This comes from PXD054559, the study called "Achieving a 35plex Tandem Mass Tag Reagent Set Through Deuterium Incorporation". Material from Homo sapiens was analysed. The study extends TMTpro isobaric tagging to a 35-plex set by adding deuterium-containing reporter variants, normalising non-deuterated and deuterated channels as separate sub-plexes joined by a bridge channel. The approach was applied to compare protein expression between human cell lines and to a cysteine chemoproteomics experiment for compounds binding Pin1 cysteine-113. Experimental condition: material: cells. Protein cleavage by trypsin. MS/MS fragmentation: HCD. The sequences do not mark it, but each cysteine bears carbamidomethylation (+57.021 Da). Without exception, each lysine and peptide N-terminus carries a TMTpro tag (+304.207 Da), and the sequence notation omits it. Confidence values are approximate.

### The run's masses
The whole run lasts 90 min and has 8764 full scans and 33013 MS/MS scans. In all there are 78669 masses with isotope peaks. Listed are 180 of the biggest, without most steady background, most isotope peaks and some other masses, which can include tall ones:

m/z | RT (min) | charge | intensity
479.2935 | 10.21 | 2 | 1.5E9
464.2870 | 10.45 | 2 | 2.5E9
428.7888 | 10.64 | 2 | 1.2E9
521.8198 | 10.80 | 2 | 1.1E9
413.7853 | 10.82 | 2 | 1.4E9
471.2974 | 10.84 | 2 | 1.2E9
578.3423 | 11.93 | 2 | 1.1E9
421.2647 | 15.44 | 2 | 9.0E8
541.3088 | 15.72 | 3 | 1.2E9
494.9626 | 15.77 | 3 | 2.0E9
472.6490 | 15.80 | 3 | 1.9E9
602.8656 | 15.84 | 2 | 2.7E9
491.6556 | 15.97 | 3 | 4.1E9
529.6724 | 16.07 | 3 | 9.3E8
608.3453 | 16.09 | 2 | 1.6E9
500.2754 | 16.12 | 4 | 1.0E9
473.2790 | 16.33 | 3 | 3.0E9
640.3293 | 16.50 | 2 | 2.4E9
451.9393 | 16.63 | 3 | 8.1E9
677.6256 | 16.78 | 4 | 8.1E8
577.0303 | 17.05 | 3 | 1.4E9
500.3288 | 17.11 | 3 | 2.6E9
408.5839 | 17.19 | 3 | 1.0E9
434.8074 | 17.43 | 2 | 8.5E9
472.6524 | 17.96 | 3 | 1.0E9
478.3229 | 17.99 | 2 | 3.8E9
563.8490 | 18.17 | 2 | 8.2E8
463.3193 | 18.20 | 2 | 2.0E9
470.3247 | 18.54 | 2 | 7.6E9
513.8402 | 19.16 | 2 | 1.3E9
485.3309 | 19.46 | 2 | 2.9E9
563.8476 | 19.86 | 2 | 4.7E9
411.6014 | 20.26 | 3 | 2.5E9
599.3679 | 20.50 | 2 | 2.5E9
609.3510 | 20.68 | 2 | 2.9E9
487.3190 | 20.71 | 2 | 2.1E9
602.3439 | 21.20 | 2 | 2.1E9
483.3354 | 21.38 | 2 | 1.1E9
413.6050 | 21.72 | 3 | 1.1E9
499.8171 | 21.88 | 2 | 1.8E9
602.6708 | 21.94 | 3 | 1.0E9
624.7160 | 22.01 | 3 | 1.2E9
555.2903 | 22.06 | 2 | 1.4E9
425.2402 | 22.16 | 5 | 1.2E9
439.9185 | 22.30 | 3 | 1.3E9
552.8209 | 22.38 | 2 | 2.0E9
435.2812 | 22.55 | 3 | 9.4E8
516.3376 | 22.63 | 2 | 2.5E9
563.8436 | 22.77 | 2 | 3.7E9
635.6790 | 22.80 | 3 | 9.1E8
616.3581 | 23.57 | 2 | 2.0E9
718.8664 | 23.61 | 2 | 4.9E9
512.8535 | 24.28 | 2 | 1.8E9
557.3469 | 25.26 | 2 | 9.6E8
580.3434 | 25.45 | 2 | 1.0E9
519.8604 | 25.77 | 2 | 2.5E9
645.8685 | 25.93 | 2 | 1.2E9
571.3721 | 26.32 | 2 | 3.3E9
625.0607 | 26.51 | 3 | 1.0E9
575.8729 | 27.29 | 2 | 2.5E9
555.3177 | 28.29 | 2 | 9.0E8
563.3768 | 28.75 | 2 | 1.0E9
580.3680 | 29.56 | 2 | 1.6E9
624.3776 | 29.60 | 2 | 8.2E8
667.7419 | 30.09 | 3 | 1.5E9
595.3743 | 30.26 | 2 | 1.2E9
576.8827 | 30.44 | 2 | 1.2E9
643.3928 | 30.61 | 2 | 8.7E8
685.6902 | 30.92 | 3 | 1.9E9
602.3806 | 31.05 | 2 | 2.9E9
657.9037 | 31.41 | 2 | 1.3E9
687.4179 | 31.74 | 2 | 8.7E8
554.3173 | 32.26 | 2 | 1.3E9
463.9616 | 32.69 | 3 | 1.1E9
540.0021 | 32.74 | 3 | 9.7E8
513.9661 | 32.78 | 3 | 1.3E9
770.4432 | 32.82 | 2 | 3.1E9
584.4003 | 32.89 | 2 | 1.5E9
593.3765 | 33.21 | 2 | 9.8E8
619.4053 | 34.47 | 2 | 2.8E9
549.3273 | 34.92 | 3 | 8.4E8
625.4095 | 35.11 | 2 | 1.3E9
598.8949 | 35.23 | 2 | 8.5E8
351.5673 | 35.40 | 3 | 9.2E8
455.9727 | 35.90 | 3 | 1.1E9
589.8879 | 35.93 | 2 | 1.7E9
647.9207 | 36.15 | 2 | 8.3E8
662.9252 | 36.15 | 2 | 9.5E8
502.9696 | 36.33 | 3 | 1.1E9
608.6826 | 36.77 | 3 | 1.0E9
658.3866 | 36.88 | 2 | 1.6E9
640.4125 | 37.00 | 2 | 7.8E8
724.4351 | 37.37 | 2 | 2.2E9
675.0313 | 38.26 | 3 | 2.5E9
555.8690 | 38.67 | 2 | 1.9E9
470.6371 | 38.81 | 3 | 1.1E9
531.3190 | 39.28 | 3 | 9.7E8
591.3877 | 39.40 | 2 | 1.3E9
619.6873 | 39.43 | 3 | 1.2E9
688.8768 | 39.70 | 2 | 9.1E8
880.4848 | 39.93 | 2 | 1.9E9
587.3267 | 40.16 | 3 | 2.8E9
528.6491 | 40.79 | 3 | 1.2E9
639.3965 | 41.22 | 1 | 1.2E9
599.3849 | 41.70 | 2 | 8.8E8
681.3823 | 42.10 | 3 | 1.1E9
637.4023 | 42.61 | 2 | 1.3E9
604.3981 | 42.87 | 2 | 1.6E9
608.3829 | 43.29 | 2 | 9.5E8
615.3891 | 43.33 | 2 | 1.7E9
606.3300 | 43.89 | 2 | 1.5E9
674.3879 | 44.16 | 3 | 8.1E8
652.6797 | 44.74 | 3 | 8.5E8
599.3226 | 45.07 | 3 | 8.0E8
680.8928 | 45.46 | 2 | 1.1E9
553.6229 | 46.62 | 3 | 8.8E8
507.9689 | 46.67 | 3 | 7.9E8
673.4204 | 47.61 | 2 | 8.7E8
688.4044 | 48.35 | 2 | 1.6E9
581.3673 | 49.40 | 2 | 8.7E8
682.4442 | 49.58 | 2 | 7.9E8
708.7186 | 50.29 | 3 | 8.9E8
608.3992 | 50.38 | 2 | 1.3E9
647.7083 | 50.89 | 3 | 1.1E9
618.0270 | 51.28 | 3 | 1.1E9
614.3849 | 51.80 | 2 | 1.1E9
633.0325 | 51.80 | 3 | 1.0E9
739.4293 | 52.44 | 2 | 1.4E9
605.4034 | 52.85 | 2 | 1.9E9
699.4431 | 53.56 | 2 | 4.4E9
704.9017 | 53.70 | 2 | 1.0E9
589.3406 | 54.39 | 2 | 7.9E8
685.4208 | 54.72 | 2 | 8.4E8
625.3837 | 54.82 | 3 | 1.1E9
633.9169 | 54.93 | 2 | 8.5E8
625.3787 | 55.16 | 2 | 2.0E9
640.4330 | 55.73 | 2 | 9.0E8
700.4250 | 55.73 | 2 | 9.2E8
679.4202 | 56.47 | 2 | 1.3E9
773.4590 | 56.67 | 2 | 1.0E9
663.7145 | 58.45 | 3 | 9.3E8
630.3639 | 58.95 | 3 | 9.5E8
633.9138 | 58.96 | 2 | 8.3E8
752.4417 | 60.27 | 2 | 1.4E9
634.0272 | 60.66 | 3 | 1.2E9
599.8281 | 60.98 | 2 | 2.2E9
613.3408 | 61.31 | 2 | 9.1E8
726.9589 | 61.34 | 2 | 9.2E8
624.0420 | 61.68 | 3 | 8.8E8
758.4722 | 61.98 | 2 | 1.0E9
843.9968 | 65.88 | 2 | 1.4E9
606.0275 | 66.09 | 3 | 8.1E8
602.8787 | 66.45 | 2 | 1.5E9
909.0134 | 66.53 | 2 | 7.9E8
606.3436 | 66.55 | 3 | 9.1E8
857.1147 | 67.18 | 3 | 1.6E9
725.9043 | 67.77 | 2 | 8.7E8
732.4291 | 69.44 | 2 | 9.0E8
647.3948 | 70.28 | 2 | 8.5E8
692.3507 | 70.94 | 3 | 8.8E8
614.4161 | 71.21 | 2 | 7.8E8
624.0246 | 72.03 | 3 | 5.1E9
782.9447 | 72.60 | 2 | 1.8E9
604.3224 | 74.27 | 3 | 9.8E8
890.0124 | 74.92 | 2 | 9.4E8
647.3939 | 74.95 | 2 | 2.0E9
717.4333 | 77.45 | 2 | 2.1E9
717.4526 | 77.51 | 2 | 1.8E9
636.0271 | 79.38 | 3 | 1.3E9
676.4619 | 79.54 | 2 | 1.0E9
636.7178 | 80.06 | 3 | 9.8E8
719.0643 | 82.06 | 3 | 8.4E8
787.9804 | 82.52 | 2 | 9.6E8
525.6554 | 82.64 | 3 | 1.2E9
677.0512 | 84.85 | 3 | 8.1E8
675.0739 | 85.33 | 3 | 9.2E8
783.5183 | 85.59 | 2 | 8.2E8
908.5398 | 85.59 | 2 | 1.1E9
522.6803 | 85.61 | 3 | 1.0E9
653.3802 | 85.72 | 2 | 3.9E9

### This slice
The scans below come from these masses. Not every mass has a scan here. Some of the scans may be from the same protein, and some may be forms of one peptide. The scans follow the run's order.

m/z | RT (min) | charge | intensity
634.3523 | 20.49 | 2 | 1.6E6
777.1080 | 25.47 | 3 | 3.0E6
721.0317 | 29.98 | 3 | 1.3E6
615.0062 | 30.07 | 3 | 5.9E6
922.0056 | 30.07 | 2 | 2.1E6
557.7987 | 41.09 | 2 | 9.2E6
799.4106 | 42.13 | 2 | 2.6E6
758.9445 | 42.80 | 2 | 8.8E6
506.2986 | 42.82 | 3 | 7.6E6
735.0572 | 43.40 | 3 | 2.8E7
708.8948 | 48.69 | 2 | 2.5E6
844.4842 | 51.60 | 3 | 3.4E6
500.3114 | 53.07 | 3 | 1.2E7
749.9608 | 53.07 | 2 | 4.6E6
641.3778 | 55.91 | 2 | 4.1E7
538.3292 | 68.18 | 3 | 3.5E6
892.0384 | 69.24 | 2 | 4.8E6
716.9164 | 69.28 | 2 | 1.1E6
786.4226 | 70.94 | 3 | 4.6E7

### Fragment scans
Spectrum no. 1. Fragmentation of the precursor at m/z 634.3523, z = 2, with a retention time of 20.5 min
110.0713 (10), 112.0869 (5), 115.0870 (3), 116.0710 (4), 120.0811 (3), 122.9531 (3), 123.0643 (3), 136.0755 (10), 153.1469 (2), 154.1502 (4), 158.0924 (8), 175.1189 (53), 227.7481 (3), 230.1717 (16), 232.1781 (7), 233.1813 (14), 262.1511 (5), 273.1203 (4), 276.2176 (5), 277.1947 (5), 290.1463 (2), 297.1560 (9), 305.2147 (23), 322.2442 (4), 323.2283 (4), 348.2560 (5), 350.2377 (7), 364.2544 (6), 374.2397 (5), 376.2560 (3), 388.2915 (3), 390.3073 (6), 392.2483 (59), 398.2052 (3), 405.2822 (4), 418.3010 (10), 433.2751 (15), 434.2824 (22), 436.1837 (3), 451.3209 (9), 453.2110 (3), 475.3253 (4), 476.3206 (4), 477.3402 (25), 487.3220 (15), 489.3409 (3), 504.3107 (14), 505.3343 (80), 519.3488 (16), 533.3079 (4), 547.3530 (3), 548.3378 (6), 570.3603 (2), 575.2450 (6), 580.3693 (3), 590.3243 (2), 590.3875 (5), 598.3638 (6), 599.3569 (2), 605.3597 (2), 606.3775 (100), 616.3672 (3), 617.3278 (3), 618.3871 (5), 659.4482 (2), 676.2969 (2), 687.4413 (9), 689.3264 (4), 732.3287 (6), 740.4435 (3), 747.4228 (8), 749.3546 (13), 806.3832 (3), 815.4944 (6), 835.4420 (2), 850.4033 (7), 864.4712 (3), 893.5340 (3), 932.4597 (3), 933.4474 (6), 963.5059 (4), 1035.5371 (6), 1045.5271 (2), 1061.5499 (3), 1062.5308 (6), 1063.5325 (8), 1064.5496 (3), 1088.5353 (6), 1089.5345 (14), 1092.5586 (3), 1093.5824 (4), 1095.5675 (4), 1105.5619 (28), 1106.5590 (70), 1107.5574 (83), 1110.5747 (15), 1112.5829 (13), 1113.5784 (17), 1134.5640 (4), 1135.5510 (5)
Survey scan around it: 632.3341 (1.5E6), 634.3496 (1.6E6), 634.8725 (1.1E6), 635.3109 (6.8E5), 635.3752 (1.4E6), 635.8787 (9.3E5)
Peak assignments:
m/z 175.1189: y1
m/z 290.1463: y2
m/z 453.2110: y3
m/z 749.3546: y6
m/z 850.4033: y7
m/z 418.3010: b1
m/z 519.3488: b2
m/z 687.4413: b4
m/z 815.4944: b5
m/z 1093.5824: b7
m/z 158.0924: y1-NH3
m/z 273.1203: y2-NH3
m/z 436.1837: y3-NH3
m/z 732.3287: y6-NH3
m/z 390.3073: a1
m/z 112.0869: imm(R-NH3)
m/z 136.0755: imm(Y)
m/z 305.2147: cleaved tag
Ranking:
* LTPAQYDR (confidence 90%)

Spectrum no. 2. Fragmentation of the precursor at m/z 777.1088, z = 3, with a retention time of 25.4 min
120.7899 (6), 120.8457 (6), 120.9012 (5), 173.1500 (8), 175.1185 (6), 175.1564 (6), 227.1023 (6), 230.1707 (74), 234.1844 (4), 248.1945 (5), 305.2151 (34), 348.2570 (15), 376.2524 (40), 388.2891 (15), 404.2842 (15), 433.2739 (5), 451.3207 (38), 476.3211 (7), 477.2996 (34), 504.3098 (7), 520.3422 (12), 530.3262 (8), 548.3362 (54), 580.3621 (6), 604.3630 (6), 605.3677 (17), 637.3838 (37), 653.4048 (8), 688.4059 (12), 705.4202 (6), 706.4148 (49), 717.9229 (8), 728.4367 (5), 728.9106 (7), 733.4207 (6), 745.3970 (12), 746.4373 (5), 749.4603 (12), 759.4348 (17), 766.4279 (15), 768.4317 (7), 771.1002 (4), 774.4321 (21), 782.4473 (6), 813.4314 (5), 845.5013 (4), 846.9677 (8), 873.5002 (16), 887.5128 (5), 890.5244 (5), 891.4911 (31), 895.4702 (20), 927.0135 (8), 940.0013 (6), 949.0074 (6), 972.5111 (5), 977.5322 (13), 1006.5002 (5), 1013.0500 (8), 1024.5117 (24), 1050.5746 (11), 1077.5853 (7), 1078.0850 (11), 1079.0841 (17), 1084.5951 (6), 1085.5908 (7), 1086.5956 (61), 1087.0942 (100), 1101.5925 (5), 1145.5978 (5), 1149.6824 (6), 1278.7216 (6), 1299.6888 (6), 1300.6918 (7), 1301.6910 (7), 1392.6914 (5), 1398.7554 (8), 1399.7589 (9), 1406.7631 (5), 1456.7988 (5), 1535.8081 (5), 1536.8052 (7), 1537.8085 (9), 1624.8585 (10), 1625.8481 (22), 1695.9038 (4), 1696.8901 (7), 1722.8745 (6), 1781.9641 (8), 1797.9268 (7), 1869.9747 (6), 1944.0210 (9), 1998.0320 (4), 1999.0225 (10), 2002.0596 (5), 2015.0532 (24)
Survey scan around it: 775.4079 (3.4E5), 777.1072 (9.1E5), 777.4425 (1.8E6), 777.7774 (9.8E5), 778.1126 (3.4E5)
Peak assignments:
m/z 451.3207: y1
m/z 580.3621: y2
m/z 637.3838: y3
m/z 766.4279: y4
m/z 895.4702: y5
m/z 1024.5117: y6
m/z 728.9106: y7²⁺
m/z 1781.9641: y10
m/z 891.4911: y10²⁺
m/z 927.0135: y11²⁺
m/z 977.5322: y12²⁺
m/z 376.2524: b1
m/z 477.2996: b2
m/z 548.3362: b3
m/z 774.4321: b5
m/z 873.5002: b6
m/z 653.4048: b7²⁺
m/z 717.9229: b8²⁺
m/z 782.4473: b9²⁺
m/z 846.9677: b10²⁺
m/z 940.0013: b12²⁺
m/z 1006.5002: y6-H2O
m/z 530.3262: b3-H2O
m/z 348.2570: a1
m/z 520.3422: a3
m/z 746.4373: a5
m/z 845.5013: a6
m/z 771.1002: precursor-H2O³⁺
m/z 887.5128: PEVKE internal
m/z 305.2151: cleaved tag
Ranking:
* ATAPEVKEEEGEK (confidence 99%)

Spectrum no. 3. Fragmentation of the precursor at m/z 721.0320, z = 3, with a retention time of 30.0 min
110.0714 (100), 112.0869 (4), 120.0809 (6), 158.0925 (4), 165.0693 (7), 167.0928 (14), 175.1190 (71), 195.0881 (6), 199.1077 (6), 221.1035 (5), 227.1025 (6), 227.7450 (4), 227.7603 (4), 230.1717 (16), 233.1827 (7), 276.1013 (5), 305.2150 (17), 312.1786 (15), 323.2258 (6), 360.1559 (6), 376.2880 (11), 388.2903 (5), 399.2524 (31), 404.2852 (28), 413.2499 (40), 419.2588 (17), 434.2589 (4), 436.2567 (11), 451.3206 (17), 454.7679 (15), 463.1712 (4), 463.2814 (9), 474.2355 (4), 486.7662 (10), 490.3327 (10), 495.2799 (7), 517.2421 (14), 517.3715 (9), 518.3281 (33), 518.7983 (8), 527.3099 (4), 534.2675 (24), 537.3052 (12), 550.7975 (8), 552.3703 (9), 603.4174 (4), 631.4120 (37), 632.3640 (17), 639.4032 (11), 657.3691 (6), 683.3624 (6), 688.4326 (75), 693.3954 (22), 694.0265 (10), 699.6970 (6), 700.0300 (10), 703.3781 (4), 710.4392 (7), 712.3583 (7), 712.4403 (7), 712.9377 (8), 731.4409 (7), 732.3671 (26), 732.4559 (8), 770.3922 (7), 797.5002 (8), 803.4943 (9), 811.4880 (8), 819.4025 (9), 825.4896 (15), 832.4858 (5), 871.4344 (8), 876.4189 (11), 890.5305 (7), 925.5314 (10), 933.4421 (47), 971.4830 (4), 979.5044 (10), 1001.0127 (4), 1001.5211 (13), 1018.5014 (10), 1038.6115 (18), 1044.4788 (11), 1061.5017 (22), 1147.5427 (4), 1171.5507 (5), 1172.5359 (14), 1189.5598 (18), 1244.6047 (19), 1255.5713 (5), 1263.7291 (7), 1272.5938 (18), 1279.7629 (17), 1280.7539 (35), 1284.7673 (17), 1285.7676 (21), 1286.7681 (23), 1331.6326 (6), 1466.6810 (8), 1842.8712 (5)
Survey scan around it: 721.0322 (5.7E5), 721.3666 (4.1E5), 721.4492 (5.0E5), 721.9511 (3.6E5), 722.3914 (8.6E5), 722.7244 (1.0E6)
Peak assignments:
m/z 175.1190: y1
m/z 534.2675: y4
m/z 732.3671: y6
m/z 819.4025: y7
m/z 876.4189: y8
m/z 933.4421: y9
m/z 1061.5017: y10
m/z 1189.5598: y11
m/z 419.2588: b1
m/z 518.3281: b2
m/z 631.4120: b3
m/z 688.4326: b4
m/z 825.4896: b5
m/z 413.2499: b5²⁺
m/z 486.7662: b6²⁺
m/z 550.7975: b7²⁺
m/z 158.0925: y1-NH3
m/z 517.2421: y4-NH3
m/z 1044.4788: y10-NH3
m/z 1171.5507: y11-H2O
m/z 1172.5359: y11-NH3
m/z 1272.5938: y12-CH4SO
m/z 1466.6810: y14-CH4SO
m/z 490.3327: a2
m/z 603.4174: a3
m/z 797.5002: a5
m/z 699.6970: precursor-CH4SO³⁺
m/z 167.0928: GH-CO internal
m/z 195.0881: GH internal
m/z 199.1077: PT internal
m/z 276.1013: M(ox)Q internal
m/z 360.1559: PFD internal
m/z 110.0714: imm(H)
m/z 112.0869: imm(R-NH3)
m/z 120.0809: imm(F)
m/z 305.2150: cleaved tag
m/z 700.0300: precursor-CH4SO³⁺ M+1
Ranking:
* NVLGHM(ox)QQGGSPTPFDR (confidence 99%)

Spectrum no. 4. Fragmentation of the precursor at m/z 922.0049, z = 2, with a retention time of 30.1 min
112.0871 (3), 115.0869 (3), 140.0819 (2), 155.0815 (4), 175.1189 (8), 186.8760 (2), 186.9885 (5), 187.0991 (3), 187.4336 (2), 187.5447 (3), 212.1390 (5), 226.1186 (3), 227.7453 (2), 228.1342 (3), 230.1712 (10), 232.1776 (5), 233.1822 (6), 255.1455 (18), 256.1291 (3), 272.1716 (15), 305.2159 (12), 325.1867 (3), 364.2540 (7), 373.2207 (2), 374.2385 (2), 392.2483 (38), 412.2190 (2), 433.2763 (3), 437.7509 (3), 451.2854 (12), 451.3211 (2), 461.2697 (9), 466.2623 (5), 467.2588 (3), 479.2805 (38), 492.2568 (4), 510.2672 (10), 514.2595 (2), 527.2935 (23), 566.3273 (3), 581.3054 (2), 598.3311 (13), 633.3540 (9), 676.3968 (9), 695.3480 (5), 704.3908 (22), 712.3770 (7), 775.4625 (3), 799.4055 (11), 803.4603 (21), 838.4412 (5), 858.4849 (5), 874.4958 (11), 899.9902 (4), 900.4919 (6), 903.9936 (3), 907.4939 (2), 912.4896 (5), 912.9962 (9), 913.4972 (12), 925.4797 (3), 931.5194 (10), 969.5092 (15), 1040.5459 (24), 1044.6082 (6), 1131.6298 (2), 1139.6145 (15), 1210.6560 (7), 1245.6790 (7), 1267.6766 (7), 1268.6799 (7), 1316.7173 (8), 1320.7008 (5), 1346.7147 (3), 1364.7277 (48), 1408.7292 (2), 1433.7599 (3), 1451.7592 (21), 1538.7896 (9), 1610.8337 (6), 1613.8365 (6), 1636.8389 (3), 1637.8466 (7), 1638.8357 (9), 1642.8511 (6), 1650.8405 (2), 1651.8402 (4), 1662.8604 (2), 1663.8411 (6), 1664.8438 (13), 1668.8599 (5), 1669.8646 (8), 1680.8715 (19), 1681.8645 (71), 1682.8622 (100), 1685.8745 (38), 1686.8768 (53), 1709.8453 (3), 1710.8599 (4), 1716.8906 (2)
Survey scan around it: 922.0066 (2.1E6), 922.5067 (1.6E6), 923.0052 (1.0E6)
Peak assignments:
m/z 175.1189: y1
m/z 272.1716: y2
m/z 373.2207: y3
m/z 527.2935: y5
m/z 598.3311: y6
m/z 712.3770: y7
m/z 799.4055: y8
m/z 912.4896: y9
m/z 969.5092: y10
m/z 1040.5459: y11
m/z 1139.6145: y12
m/z 1210.6560: y13
m/z 1267.6766: y14
m/z 1364.7277: y15
m/z 1451.7592: y16
m/z 392.2483: b1
m/z 479.2805: b2
m/z 633.3540: b4
m/z 704.3908: b5
m/z 803.4603: b6
m/z 874.4958: b7
m/z 931.5194: b8
m/z 1044.6082: b9
m/z 1131.6298: b10
m/z 1245.6790: b11
m/z 1316.7173: b12
m/z 255.1455: y2-NH3
m/z 510.2672: y5-NH3
m/z 581.3054: y6-NH3
m/z 695.3480: y7-NH3
m/z 1346.7147: y15-H2O
m/z 1433.7599: y16-H2O
m/z 461.2697: b2-H2O
m/z 364.2540: a1
m/z 451.2854: a2
m/z 676.3968: a5
m/z 775.4625: a6
m/z 912.9962: precursor-H2O²⁺
m/z 913.4972: precursor-NH3²⁺
m/z 155.0815: PG internal
m/z 226.1186: PGA internal
m/z 228.1342: GAV internal
m/z 256.1291: PGT internal
m/z 325.1867: PGAV internal
m/z 112.0871: imm(R-NH3)
m/z 305.2159: cleaved tag
m/z 1268.6799: y14 M+1
Ranking:
* SSPGAVAGLSNAPGTPR (confidence 99%)

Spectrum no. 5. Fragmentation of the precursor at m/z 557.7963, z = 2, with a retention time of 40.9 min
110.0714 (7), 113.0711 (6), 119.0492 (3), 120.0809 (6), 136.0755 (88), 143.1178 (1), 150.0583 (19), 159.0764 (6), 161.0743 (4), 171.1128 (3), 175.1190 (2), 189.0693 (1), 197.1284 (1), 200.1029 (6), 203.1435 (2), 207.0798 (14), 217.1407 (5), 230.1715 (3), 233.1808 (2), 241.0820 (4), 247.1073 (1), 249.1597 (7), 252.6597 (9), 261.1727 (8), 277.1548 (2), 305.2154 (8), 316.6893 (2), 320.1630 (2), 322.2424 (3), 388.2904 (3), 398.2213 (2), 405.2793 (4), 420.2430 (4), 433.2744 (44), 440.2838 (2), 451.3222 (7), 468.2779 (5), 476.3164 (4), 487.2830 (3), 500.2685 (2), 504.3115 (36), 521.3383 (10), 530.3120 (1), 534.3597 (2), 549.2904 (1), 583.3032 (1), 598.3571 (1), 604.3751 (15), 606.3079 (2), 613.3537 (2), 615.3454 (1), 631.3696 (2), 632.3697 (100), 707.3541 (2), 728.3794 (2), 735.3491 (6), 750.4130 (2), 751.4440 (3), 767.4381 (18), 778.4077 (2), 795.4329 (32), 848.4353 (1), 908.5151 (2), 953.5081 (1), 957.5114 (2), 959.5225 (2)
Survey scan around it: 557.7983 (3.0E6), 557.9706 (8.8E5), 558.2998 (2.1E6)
Peak assignments:
m/z 150.0583: y1
m/z 207.0798: y2
m/z 320.1630: y3
m/z 433.2744: b1
m/z 504.3115: b2
m/z 632.3697: b3
m/z 795.4329: b4
m/z 908.5151: b5
m/z 189.0693: y2-H2O
m/z 487.2830: b2-NH3
m/z 615.3454: b3-NH3
m/z 778.4077: b4-NH3
m/z 405.2793: a1
m/z 476.3164: a2
m/z 604.3751: a3
m/z 767.4381: a4
m/z 549.2904: precursor-NH3²⁺
m/z 143.1178: LG-CO internal
m/z 171.1128: LG internal
m/z 200.1029: AQ internal
m/z 249.1597: YL-CO internal
m/z 277.1548: YL internal
m/z 136.0755: imm(Y)
m/z 305.2154: cleaved tag
Ranking:
* QAQYLGM (confidence 99%)

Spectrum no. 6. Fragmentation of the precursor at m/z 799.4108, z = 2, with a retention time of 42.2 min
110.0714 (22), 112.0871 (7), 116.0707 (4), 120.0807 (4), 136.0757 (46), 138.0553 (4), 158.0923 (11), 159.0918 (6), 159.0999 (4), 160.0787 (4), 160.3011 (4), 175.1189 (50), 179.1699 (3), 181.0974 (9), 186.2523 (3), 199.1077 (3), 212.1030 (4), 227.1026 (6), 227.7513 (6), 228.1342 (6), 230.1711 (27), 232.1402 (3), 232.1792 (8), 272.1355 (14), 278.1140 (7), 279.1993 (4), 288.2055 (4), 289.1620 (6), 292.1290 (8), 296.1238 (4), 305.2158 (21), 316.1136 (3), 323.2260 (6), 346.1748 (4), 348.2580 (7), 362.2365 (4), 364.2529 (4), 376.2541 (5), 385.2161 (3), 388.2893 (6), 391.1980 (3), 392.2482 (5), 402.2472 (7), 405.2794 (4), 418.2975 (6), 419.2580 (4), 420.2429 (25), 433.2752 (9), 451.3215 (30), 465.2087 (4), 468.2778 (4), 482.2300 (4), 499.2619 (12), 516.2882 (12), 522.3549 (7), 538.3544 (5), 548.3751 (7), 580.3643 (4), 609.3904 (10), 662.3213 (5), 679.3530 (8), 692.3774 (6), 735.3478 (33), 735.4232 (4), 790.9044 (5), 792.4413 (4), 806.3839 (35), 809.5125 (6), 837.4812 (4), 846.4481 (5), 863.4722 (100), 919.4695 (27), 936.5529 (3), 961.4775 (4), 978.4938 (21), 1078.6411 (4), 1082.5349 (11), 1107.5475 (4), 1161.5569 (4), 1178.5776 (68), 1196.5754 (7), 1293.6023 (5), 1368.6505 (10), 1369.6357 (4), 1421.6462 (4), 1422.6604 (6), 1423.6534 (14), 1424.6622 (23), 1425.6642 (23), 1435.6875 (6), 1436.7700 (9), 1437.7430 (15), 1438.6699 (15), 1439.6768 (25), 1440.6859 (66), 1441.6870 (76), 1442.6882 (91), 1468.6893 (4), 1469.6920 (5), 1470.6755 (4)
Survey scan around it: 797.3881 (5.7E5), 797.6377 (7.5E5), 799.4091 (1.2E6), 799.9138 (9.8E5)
Peak assignments:
m/z 175.1189: y1
m/z 289.1620: y2
m/z 402.2472: y3
m/z 516.2882: y4
m/z 679.3530: y5
m/z 792.4413: y6
m/z 863.4722: y7
m/z 978.4938: y8
m/z 1107.5475: y9
m/z 1178.5776: y10
m/z 420.2429: b1
m/z 735.3478: b4
m/z 806.3839: b5
m/z 919.4695: b6
m/z 1082.5349: b7
m/z 1196.5754: b8
m/z 158.0923: y1-NH3
m/z 272.1355: y2-NH3
m/z 385.2161: y3-NH3
m/z 499.2619: y4-NH3
m/z 662.3213: y5-NH3
m/z 846.4481: y7-NH3
m/z 961.4775: y8-NH3
m/z 1161.5569: y10-NH3
m/z 392.2482: a1
m/z 790.9044: precursor-NH3²⁺
m/z 228.1342: NL internal
m/z 278.1140: YN internal
m/z 316.1136: AED internal
m/z 391.1980: LYN internal
m/z 112.0871: imm(R-NH3)
m/z 136.0757: imm(Y)
m/z 305.2158: cleaved tag
Ranking:
* DAEDALYNLNR (confidence 99%)

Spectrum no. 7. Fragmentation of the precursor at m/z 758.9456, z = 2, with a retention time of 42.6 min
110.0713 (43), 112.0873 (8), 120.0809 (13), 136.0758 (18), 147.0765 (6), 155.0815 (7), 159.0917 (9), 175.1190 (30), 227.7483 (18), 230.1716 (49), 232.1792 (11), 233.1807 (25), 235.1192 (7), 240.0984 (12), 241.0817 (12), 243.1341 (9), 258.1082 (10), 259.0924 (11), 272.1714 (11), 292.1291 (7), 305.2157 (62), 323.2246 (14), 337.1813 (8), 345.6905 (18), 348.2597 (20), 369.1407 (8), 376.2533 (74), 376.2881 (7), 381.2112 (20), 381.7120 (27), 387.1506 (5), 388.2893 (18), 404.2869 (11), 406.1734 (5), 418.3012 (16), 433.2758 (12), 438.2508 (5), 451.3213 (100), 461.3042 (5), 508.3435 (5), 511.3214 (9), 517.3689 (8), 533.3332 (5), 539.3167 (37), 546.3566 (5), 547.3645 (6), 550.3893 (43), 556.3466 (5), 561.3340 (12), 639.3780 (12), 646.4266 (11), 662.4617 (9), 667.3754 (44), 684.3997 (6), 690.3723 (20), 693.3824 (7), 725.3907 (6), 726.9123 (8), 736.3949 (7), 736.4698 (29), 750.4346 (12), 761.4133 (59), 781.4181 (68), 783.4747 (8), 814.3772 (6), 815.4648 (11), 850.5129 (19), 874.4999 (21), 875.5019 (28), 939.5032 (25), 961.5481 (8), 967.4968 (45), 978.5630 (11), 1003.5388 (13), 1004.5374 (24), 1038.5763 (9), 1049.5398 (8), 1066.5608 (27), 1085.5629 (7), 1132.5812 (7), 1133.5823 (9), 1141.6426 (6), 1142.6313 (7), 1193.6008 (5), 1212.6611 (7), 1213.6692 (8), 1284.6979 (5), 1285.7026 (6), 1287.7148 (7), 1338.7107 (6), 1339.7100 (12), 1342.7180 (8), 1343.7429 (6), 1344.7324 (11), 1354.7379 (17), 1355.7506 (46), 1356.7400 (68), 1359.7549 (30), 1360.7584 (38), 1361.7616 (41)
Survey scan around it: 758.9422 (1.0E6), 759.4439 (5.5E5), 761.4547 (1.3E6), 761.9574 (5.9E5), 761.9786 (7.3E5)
Peak assignments:
m/z 451.3213: y1
m/z 550.3893: y2
m/z 736.4698: y3
m/z 850.5129: y4
m/z 978.5630: y5
m/z 1141.6426: y6
m/z 376.2533: b1
m/z 539.3167: b2
m/z 667.3754: b3
m/z 781.4181: b4
m/z 967.4968: b5
m/z 1066.5608: b6
m/z 961.5481: y5-NH3
m/z 1049.5398: b6-NH3
m/z 348.2597: a1
m/z 511.3214: a2
m/z 639.3780: a3
m/z 939.5032: a5
m/z 1038.5763: a6
m/z 750.4346: precursor-NH3²⁺
m/z 406.1734: YQN internal
m/z 136.0758: imm(Y)
m/z 159.0917: imm(W)
m/z 305.2157: cleaved tag
Ranking:
* AYQNWVK (confidence 99%)

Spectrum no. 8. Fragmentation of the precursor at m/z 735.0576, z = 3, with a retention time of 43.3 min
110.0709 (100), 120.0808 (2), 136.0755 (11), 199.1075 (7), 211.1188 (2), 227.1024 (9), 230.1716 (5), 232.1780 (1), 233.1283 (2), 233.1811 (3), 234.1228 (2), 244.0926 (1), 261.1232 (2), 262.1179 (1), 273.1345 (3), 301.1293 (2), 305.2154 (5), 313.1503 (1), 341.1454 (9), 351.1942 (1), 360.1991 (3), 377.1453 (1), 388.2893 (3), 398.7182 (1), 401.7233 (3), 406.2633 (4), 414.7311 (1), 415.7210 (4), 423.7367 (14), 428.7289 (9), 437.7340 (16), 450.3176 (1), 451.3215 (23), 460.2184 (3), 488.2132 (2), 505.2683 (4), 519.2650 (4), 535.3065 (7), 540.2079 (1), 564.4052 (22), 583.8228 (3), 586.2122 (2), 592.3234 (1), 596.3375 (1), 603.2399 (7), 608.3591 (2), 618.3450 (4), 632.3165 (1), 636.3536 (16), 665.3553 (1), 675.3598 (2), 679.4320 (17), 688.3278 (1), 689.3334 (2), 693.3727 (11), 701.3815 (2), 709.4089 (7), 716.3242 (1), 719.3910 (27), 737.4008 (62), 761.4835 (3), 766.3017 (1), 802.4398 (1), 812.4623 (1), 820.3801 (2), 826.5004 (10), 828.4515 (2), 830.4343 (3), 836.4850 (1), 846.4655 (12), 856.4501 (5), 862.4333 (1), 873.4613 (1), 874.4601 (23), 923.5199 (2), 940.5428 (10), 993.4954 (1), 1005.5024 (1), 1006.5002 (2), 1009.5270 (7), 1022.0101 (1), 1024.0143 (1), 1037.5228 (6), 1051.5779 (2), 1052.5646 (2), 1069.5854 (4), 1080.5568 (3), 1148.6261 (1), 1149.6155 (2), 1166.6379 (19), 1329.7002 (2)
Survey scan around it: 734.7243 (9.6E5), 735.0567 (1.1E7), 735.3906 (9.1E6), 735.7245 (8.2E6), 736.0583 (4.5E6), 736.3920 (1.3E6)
Peak assignments:
m/z 451.3215: y1
m/z 564.4052: y2
m/z 679.4320: y3
m/z 826.5004: y4
m/z 940.5428: y5
m/z 1069.5854: y6
m/z 1166.6379: y7
m/z 583.8228: y7²⁺
m/z 1329.7002: y8
m/z 665.3553: y8²⁺
m/z 406.2633: b1
m/z 535.3065: b2
m/z 636.3536: b3
m/z 737.4008: b4
m/z 874.4601: b5
m/z 437.7340: b5²⁺
m/z 1037.5228: b6
m/z 519.2650: b6²⁺
m/z 632.3165: b8²⁺
m/z 689.3334: b9²⁺
m/z 820.3801: b11²⁺
m/z 923.5199: y5-NH3
m/z 1051.5779: y6-H2O
m/z 1052.5646: y6-NH3
m/z 1148.6261: y7-H2O
m/z 1149.6155: y7-NH3
m/z 618.3450: b3-H2O
m/z 719.3910: b4-H2O
m/z 856.4501: b5-H2O
m/z 428.7289: b5-H2O²⁺
m/z 608.3591: a3
m/z 709.4089: a4
m/z 846.4655: a5
m/z 1009.5270: a6
m/z 199.1075: PE-CO internal
m/z 227.1024: PE internal
m/z 233.1283: YP-CO internal
m/z 234.1228: NF-CO internal
m/z 244.0926: EN internal
m/z 261.1232: YP internal
m/z 262.1179: NF internal
m/z 273.1345: HY-CO internal
m/z 301.1293: HY internal
m/z 341.1454: PEN internal
m/z 377.1453: NFD internal
m/z 488.2132: PENF internal
m/z 603.2399: PENFD internal
m/z 716.3242: PENFDL internal
m/z 110.0709: imm(H)
m/z 120.0808: imm(F)
m/z 136.0755: imm(Y)
m/z 305.2154: cleaved tag
Ranking:
* TETTHYPENFDLK (confidence 99%)

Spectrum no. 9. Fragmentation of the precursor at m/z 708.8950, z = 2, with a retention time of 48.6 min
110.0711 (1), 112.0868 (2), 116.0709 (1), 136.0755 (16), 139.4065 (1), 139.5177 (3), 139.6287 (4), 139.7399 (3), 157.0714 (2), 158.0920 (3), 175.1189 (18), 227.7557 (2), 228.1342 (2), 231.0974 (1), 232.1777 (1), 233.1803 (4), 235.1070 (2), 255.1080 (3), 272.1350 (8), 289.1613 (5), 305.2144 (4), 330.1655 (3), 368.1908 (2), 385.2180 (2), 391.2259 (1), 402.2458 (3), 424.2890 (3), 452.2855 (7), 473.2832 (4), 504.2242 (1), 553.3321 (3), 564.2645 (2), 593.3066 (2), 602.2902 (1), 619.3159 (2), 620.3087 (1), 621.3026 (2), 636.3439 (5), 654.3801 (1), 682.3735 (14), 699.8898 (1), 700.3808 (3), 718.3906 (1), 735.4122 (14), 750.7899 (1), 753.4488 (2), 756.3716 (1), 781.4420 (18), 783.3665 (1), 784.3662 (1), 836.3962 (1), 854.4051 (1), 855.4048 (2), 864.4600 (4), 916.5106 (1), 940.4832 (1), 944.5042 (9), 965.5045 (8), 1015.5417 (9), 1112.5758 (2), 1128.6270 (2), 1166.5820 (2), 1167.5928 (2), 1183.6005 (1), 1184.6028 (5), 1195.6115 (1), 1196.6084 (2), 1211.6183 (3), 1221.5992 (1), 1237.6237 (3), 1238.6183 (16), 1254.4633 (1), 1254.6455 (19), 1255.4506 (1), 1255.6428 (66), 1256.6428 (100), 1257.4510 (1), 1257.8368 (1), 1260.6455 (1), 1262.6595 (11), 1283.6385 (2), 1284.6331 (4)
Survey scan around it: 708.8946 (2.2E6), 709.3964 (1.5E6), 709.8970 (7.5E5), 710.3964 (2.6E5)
Peak assignments:
m/z 175.1189: y1
m/z 289.1613: y2
m/z 402.2458: y3
m/z 473.2832: y4
m/z 636.3439: y5
m/z 735.4122: y6
m/z 864.4600: y7
m/z 965.5045: y8
m/z 452.2855: b1
m/z 553.3321: b2
m/z 682.3735: b3
m/z 781.4420: b4
m/z 944.5042: b5
m/z 1015.5417: b6
m/z 1128.6270: b7
m/z 158.0920: y1-NH3
m/z 272.1350: y2-NH3
m/z 385.2180: y3-NH3
m/z 619.3159: y5-NH3
m/z 718.3906: y6-NH3
m/z 424.2890: a1
m/z 654.3801: a3
m/z 753.4488: a4
m/z 916.5106: a5
m/z 699.8898: precursor-H2O²⁺
m/z 700.3808: precursor-NH3²⁺
m/z 330.1655: TEV internal
m/z 112.0868: imm(R-NH3)
m/z 136.0755: imm(Y)
m/z 305.2144: cleaved tag
Ranking:
* FTEVYAINR (confidence 99%)

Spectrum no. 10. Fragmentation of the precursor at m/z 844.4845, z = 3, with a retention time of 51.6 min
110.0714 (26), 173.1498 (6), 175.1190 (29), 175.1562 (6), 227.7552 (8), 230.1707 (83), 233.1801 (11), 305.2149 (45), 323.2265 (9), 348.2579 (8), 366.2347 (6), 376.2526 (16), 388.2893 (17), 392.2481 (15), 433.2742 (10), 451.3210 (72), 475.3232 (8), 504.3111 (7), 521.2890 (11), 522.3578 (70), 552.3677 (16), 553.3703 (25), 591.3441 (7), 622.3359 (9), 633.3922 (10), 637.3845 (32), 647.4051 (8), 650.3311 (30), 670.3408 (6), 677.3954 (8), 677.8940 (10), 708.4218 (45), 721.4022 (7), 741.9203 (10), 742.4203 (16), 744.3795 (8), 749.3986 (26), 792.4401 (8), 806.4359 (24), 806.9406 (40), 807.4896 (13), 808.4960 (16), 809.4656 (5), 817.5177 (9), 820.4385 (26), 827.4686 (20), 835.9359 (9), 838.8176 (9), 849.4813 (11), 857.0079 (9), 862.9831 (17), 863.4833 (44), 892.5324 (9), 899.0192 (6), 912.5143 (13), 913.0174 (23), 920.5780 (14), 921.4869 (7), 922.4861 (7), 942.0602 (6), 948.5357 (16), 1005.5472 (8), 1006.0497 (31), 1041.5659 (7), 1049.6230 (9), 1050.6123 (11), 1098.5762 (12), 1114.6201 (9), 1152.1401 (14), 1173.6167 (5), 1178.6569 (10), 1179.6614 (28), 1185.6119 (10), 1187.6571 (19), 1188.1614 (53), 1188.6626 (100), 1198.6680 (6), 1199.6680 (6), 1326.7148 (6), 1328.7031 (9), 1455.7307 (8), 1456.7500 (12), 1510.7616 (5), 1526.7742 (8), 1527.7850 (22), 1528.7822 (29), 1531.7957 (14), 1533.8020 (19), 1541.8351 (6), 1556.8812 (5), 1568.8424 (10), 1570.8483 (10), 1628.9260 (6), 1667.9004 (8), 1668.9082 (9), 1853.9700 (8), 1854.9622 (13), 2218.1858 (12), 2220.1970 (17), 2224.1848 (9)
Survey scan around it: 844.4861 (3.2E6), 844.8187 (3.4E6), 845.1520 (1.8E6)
Peak assignments:
m/z 451.3210: y1
m/z 522.3578: y2
m/z 637.3845: y3
m/z 708.4218: y4
m/z 807.4896: y5
m/z 920.5780: y6
m/z 1049.6230: y7
m/z 1178.6569: y8
m/z 392.2481: b1
m/z 521.2890: b2
m/z 650.3311: b3
m/z 749.3986: b4
m/z 820.4385: b5
m/z 921.4869: b6
m/z 677.3954: b7²⁺
m/z 741.9203: b8²⁺
m/z 806.4359: b9²⁺
m/z 862.9831: b10²⁺
m/z 912.5143: b11²⁺
m/z 1005.5472: b13²⁺
m/z 622.3359: a3
m/z 721.4022: a4
m/z 792.4401: a5
m/z 838.8176: precursor-NH3³⁺
m/z 305.2149: cleaved tag
m/z 677.8940: b7²⁺ M+1
m/z 742.4203: b8²⁺ M+1
m/z 806.9406: b9²⁺ M+1
m/z 913.0174: b11²⁺ M+1
m/z 922.4861: b6 M+1
Ranking:
* SEEVATKEELVADAK (confidence 99%)

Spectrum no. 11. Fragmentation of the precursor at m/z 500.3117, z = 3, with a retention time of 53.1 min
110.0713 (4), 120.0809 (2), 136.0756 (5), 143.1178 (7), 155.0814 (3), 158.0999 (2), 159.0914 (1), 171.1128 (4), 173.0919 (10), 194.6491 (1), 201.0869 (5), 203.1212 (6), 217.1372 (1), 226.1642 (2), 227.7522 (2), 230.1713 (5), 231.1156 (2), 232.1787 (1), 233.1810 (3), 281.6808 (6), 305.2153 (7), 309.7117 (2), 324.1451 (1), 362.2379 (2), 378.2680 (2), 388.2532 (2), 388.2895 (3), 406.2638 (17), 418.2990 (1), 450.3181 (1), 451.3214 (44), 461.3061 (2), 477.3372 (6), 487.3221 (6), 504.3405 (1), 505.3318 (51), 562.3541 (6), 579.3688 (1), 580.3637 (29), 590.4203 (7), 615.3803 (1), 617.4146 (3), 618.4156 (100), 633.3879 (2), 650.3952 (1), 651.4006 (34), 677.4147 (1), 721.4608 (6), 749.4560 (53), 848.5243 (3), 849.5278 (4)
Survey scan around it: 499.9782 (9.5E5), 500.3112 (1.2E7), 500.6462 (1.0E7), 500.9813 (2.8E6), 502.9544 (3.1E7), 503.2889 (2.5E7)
Peak assignments:
m/z 451.3214: y1
m/z 226.1642: y1²⁺
m/z 580.3637: y2
m/z 651.4006: y3
m/z 406.2638: b1
m/z 505.3318: b2
m/z 618.4156: b3
m/z 749.4560: b4
m/z 848.5243: b5
m/z 562.3541: y2-H2O
m/z 281.6808: y2-H2O²⁺
m/z 633.3879: y3-H2O
m/z 487.3221: b2-H2O
m/z 378.2680: a1
m/z 477.3372: a2
m/z 590.4203: a3
m/z 721.4608: a4
m/z 143.1178: VA-CO internal
m/z 171.1128: VA internal
m/z 173.0919: AE-CO internal
m/z 201.0869: AE internal
m/z 203.1212: MV-CO internal
m/z 231.1156: MV internal
m/z 305.2153: cleaved tag
Ranking:
* TVLMVAEK (confidence 99%)

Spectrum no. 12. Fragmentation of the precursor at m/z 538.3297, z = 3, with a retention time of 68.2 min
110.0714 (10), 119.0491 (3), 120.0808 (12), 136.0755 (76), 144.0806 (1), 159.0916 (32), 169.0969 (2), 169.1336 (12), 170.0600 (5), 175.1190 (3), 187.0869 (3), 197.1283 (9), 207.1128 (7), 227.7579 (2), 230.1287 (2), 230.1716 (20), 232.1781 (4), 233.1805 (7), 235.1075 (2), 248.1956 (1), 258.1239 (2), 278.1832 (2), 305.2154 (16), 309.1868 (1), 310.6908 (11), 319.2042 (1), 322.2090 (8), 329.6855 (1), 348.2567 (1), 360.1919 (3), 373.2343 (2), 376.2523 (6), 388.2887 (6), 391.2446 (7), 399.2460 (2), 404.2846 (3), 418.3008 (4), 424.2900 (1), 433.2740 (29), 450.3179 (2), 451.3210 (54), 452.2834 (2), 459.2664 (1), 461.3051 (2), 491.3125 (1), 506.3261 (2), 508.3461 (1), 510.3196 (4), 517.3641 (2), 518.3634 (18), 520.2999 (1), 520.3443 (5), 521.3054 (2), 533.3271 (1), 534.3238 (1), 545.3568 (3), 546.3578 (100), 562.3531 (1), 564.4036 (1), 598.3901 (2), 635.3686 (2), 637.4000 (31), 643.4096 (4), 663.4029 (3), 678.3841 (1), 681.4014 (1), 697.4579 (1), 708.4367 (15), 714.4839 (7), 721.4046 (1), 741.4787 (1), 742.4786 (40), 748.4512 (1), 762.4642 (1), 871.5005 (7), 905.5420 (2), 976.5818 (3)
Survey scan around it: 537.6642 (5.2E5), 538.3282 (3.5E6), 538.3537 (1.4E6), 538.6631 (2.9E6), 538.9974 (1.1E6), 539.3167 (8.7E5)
Peak assignments:
m/z 451.3210: y1
m/z 637.4000: y2
m/z 319.2042: y2²⁺
m/z 708.4367: y3
m/z 871.5005: y4
m/z 376.2523: b1
m/z 433.2740: b2
m/z 546.3578: b3
m/z 643.4096: b4
m/z 742.4786: b5
m/z 905.5420: b6
m/z 976.5818: b7
m/z 310.6908: y2-NH3²⁺
m/z 348.2567: a1
m/z 518.3634: a3
m/z 714.4839: a5
m/z 169.1336: PV-CO internal
m/z 197.1283: PV internal
m/z 207.1128: YA-CO internal
m/z 230.1287: AW-CO internal
m/z 235.1075: YA internal
m/z 258.1239: AW internal
m/z 360.1919: PVY internal
m/z 136.0755: imm(Y)
m/z 159.0916: imm(W)
m/z 305.2154: cleaved tag
Ranking:
* AGIPVYAWK (confidence 99%)

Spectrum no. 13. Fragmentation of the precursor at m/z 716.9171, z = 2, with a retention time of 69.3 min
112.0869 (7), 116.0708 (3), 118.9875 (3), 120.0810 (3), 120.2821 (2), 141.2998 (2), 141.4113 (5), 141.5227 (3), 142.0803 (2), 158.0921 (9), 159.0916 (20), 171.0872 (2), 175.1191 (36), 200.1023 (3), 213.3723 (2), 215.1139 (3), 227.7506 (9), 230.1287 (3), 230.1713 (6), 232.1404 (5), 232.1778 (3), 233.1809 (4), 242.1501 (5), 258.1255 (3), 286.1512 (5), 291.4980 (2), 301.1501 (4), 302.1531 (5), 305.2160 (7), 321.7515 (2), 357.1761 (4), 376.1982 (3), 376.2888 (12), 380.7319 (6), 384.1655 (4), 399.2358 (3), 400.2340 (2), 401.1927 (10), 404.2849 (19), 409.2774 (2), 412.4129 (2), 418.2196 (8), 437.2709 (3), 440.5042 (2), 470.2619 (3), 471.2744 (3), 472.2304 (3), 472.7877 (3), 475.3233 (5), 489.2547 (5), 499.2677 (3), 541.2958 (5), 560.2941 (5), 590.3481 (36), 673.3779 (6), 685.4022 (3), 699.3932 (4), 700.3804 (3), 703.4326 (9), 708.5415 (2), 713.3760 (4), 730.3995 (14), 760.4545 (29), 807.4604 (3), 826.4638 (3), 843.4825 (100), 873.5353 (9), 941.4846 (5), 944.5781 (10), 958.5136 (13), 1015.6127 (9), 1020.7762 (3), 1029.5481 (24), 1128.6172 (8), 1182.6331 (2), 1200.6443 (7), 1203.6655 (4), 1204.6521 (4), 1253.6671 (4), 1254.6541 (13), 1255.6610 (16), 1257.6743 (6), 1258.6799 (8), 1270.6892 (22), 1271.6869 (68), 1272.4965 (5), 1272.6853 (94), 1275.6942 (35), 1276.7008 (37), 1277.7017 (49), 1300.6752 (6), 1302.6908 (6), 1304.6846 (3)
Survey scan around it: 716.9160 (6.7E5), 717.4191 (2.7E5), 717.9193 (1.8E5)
Peak assignments:
m/z 175.1191: y1
m/z 232.1404: y2
m/z 418.2196: y3
m/z 489.2547: y4
m/z 560.2941: y5
m/z 673.3779: y6
m/z 730.3995: y7
m/z 843.4825: y8
m/z 958.5136: y9
m/z 1029.5481: y10
m/z 404.2849: b1
m/z 475.3233: b2
m/z 590.3481: b3
m/z 703.4326: b4
m/z 760.4545: b5
m/z 873.5353: b6
m/z 944.5781: b7
m/z 1015.6127: b8
m/z 158.0921: y1-NH3
m/z 215.1139: y2-NH3
m/z 401.1927: y3-NH3
m/z 472.2304: y4-NH3
m/z 713.3760: y7-NH3
m/z 826.4638: y8-NH3
m/z 941.4846: y9-NH3
m/z 376.2888: a1
m/z 230.1287: AW-CO internal
m/z 242.1501: GLA internal
m/z 258.1255: AW internal
m/z 357.1761: ADIG internal
m/z 112.0869: imm(R-NH3)
m/z 159.0916: imm(W)
m/z 305.2160: cleaved tag
Ranking:
* VADIGLAAWGR (confidence 99%)

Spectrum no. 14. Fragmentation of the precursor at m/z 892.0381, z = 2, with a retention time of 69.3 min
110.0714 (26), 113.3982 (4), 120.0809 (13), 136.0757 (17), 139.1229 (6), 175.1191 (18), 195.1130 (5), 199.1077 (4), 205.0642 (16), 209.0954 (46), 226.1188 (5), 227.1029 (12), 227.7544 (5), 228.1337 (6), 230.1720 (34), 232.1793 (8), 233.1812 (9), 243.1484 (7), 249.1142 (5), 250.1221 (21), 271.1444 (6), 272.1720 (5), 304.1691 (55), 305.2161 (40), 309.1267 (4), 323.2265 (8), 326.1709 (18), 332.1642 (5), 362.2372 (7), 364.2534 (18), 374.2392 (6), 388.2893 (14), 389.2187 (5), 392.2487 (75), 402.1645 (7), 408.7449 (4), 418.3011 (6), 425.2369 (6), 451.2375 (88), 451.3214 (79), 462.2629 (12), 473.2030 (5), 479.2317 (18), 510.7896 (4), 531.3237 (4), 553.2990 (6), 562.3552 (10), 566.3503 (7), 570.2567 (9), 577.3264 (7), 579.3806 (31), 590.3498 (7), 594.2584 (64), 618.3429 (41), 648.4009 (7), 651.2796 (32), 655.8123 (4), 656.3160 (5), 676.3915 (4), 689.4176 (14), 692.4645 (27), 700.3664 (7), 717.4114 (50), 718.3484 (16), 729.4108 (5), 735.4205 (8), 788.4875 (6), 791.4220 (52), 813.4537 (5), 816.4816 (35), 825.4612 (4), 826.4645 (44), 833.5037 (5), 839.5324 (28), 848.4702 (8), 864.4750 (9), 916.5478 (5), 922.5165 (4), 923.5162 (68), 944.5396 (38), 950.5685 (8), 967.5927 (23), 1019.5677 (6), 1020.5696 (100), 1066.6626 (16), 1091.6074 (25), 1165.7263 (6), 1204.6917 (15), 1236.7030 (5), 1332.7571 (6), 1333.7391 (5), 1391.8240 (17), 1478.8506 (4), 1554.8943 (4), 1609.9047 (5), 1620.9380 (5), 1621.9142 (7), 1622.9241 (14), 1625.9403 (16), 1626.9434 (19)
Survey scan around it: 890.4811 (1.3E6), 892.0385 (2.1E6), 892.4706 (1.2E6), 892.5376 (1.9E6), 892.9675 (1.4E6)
Peak assignments:
m/z 451.3214: y1
m/z 579.3806: y2
m/z 692.4645: y3
m/z 839.5324: y4
m/z 967.5927: y5
m/z 1066.6626: y6
m/z 1165.7263: y7
m/z 1391.8240: y9
m/z 392.2487: b1
m/z 618.3429: b3
m/z 717.4114: b4
m/z 816.4816: b5
m/z 944.5396: b6
m/z 1091.6074: b7
m/z 1204.6917: b8
m/z 1332.7571: b9
m/z 562.3552: y2-NH3
m/z 950.5685: y5-NH3
m/z 364.2534: a1
m/z 590.3498: a3
m/z 689.4176: a4
m/z 788.4875: a5
m/z 916.5478: a6
m/z 326.1709: PEV internal
m/z 389.2187: QFL internal
m/z 553.2990: PEVVQ internal
m/z 700.3664: PEVVQF internal
m/z 120.0809: imm(F)
m/z 305.2161: cleaved tag
Ranking:
* SPEVVQFLQK (confidence 99%)

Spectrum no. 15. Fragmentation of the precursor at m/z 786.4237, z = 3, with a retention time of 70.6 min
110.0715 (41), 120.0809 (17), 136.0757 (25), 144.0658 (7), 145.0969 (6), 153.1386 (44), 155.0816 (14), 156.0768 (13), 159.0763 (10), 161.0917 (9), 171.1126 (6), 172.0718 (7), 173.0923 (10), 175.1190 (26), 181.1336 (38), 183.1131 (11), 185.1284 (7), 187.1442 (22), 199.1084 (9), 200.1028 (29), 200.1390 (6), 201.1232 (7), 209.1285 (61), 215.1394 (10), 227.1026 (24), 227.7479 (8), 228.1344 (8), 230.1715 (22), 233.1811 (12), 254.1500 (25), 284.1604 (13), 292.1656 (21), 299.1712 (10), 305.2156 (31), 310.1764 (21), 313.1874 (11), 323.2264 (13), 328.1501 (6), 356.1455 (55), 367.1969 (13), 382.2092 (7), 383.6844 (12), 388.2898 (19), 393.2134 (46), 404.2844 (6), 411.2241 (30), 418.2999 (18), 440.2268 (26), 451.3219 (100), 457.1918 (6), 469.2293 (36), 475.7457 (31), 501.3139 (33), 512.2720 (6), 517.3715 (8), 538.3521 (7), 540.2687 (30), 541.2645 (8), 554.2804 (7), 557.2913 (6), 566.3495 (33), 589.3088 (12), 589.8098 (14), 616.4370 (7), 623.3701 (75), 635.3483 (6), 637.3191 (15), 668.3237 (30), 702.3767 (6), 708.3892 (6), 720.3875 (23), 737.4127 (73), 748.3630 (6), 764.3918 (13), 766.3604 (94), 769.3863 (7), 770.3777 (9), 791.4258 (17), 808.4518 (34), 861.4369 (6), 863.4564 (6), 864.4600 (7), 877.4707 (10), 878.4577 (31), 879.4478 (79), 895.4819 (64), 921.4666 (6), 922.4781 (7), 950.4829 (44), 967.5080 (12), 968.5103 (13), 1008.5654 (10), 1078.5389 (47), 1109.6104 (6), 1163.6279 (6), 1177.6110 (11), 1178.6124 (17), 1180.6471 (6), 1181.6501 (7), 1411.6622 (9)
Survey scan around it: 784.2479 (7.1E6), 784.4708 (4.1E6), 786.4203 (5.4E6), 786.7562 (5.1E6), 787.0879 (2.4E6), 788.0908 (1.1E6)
Peak assignments:
m/z 175.1190: y1
m/z 440.2268: y7²⁺
m/z 766.3604: b4
m/z 879.4478: b5
m/z 950.4829: b6
m/z 861.4369: b5-H2O
m/z 110.0715: imm(H)
Ranking:
* MQSDLARLQEGRQPEHR as its M+2 isotope (confidence 50%)

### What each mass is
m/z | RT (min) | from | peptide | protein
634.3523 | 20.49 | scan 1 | LTPAQYDR | PPL
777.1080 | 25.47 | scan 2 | ATAPEVKEEEGEK | NEFM
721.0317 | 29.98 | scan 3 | NVLGHM(ox)QQGGSPTPFDR | PFKM
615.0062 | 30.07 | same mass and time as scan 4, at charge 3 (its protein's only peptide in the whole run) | SSPGAVAGLSNAPGTPR | SSBP4 (rests on one peptide)
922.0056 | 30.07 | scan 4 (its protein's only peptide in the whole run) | SSPGAVAGLSNAPGTPR | SSBP4 (rests on one peptide)
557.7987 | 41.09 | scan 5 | QAQYLGM | AHCY
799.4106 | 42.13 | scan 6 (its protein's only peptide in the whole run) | DAEDALYNLNR | SRSF12 (rests on one peptide)
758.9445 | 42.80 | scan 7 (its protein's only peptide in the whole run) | AYQNWVK | ECE1 (rests on one peptide)
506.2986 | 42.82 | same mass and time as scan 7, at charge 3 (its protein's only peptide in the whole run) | AYQNWVK | ECE1 (rests on one peptide)
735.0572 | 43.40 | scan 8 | TETTHYPENFDLK | TOP3B
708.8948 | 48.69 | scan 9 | FTEVYAINR | PPL
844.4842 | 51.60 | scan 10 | SEEVATKEELVADAK | NEFM
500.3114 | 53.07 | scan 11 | TVLMVAEK | TOP3B
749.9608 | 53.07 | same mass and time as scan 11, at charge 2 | TVLMVAEK | TOP3B
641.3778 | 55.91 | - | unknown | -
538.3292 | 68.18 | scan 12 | AGIPVYAWK | AHCY
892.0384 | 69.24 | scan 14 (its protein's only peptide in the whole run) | SPEVVQFLQK | RFXAP (rests on one peptide)
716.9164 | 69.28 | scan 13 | VADIGLAAWGR | AHCY
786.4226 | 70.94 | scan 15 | MQSDLARLQEGRQPEHR as its M+2 isotope (uncertain) | PPL, if the peptide is right

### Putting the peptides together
- Scans 1 and 9: 2 peptides of Periplakin (PPL, O60437). These scans cover residues 846-854 and 1730-1737 of its 1756 residues. Scan 15 may belong here too.
- Scans 2 and 10: 2 peptides of Neurofilament medium polypeptide (NEFM, P07197). These scans cover residues 515-527 and 592-606 of its 916 residues.
- Scans 5, 12 and 13: 3 peptides of Adenosylhomocysteinase (AHCY, P23526). These scans cover residues 9-19, 95-103 and 413-419 of its 432 residues.
- Scans 8 and 11: 2 peptides of DNA topoisomerase 3-beta-1 (TOP3B, O95985). These scans cover residues 3-10 and 339-351 of its 862 residues.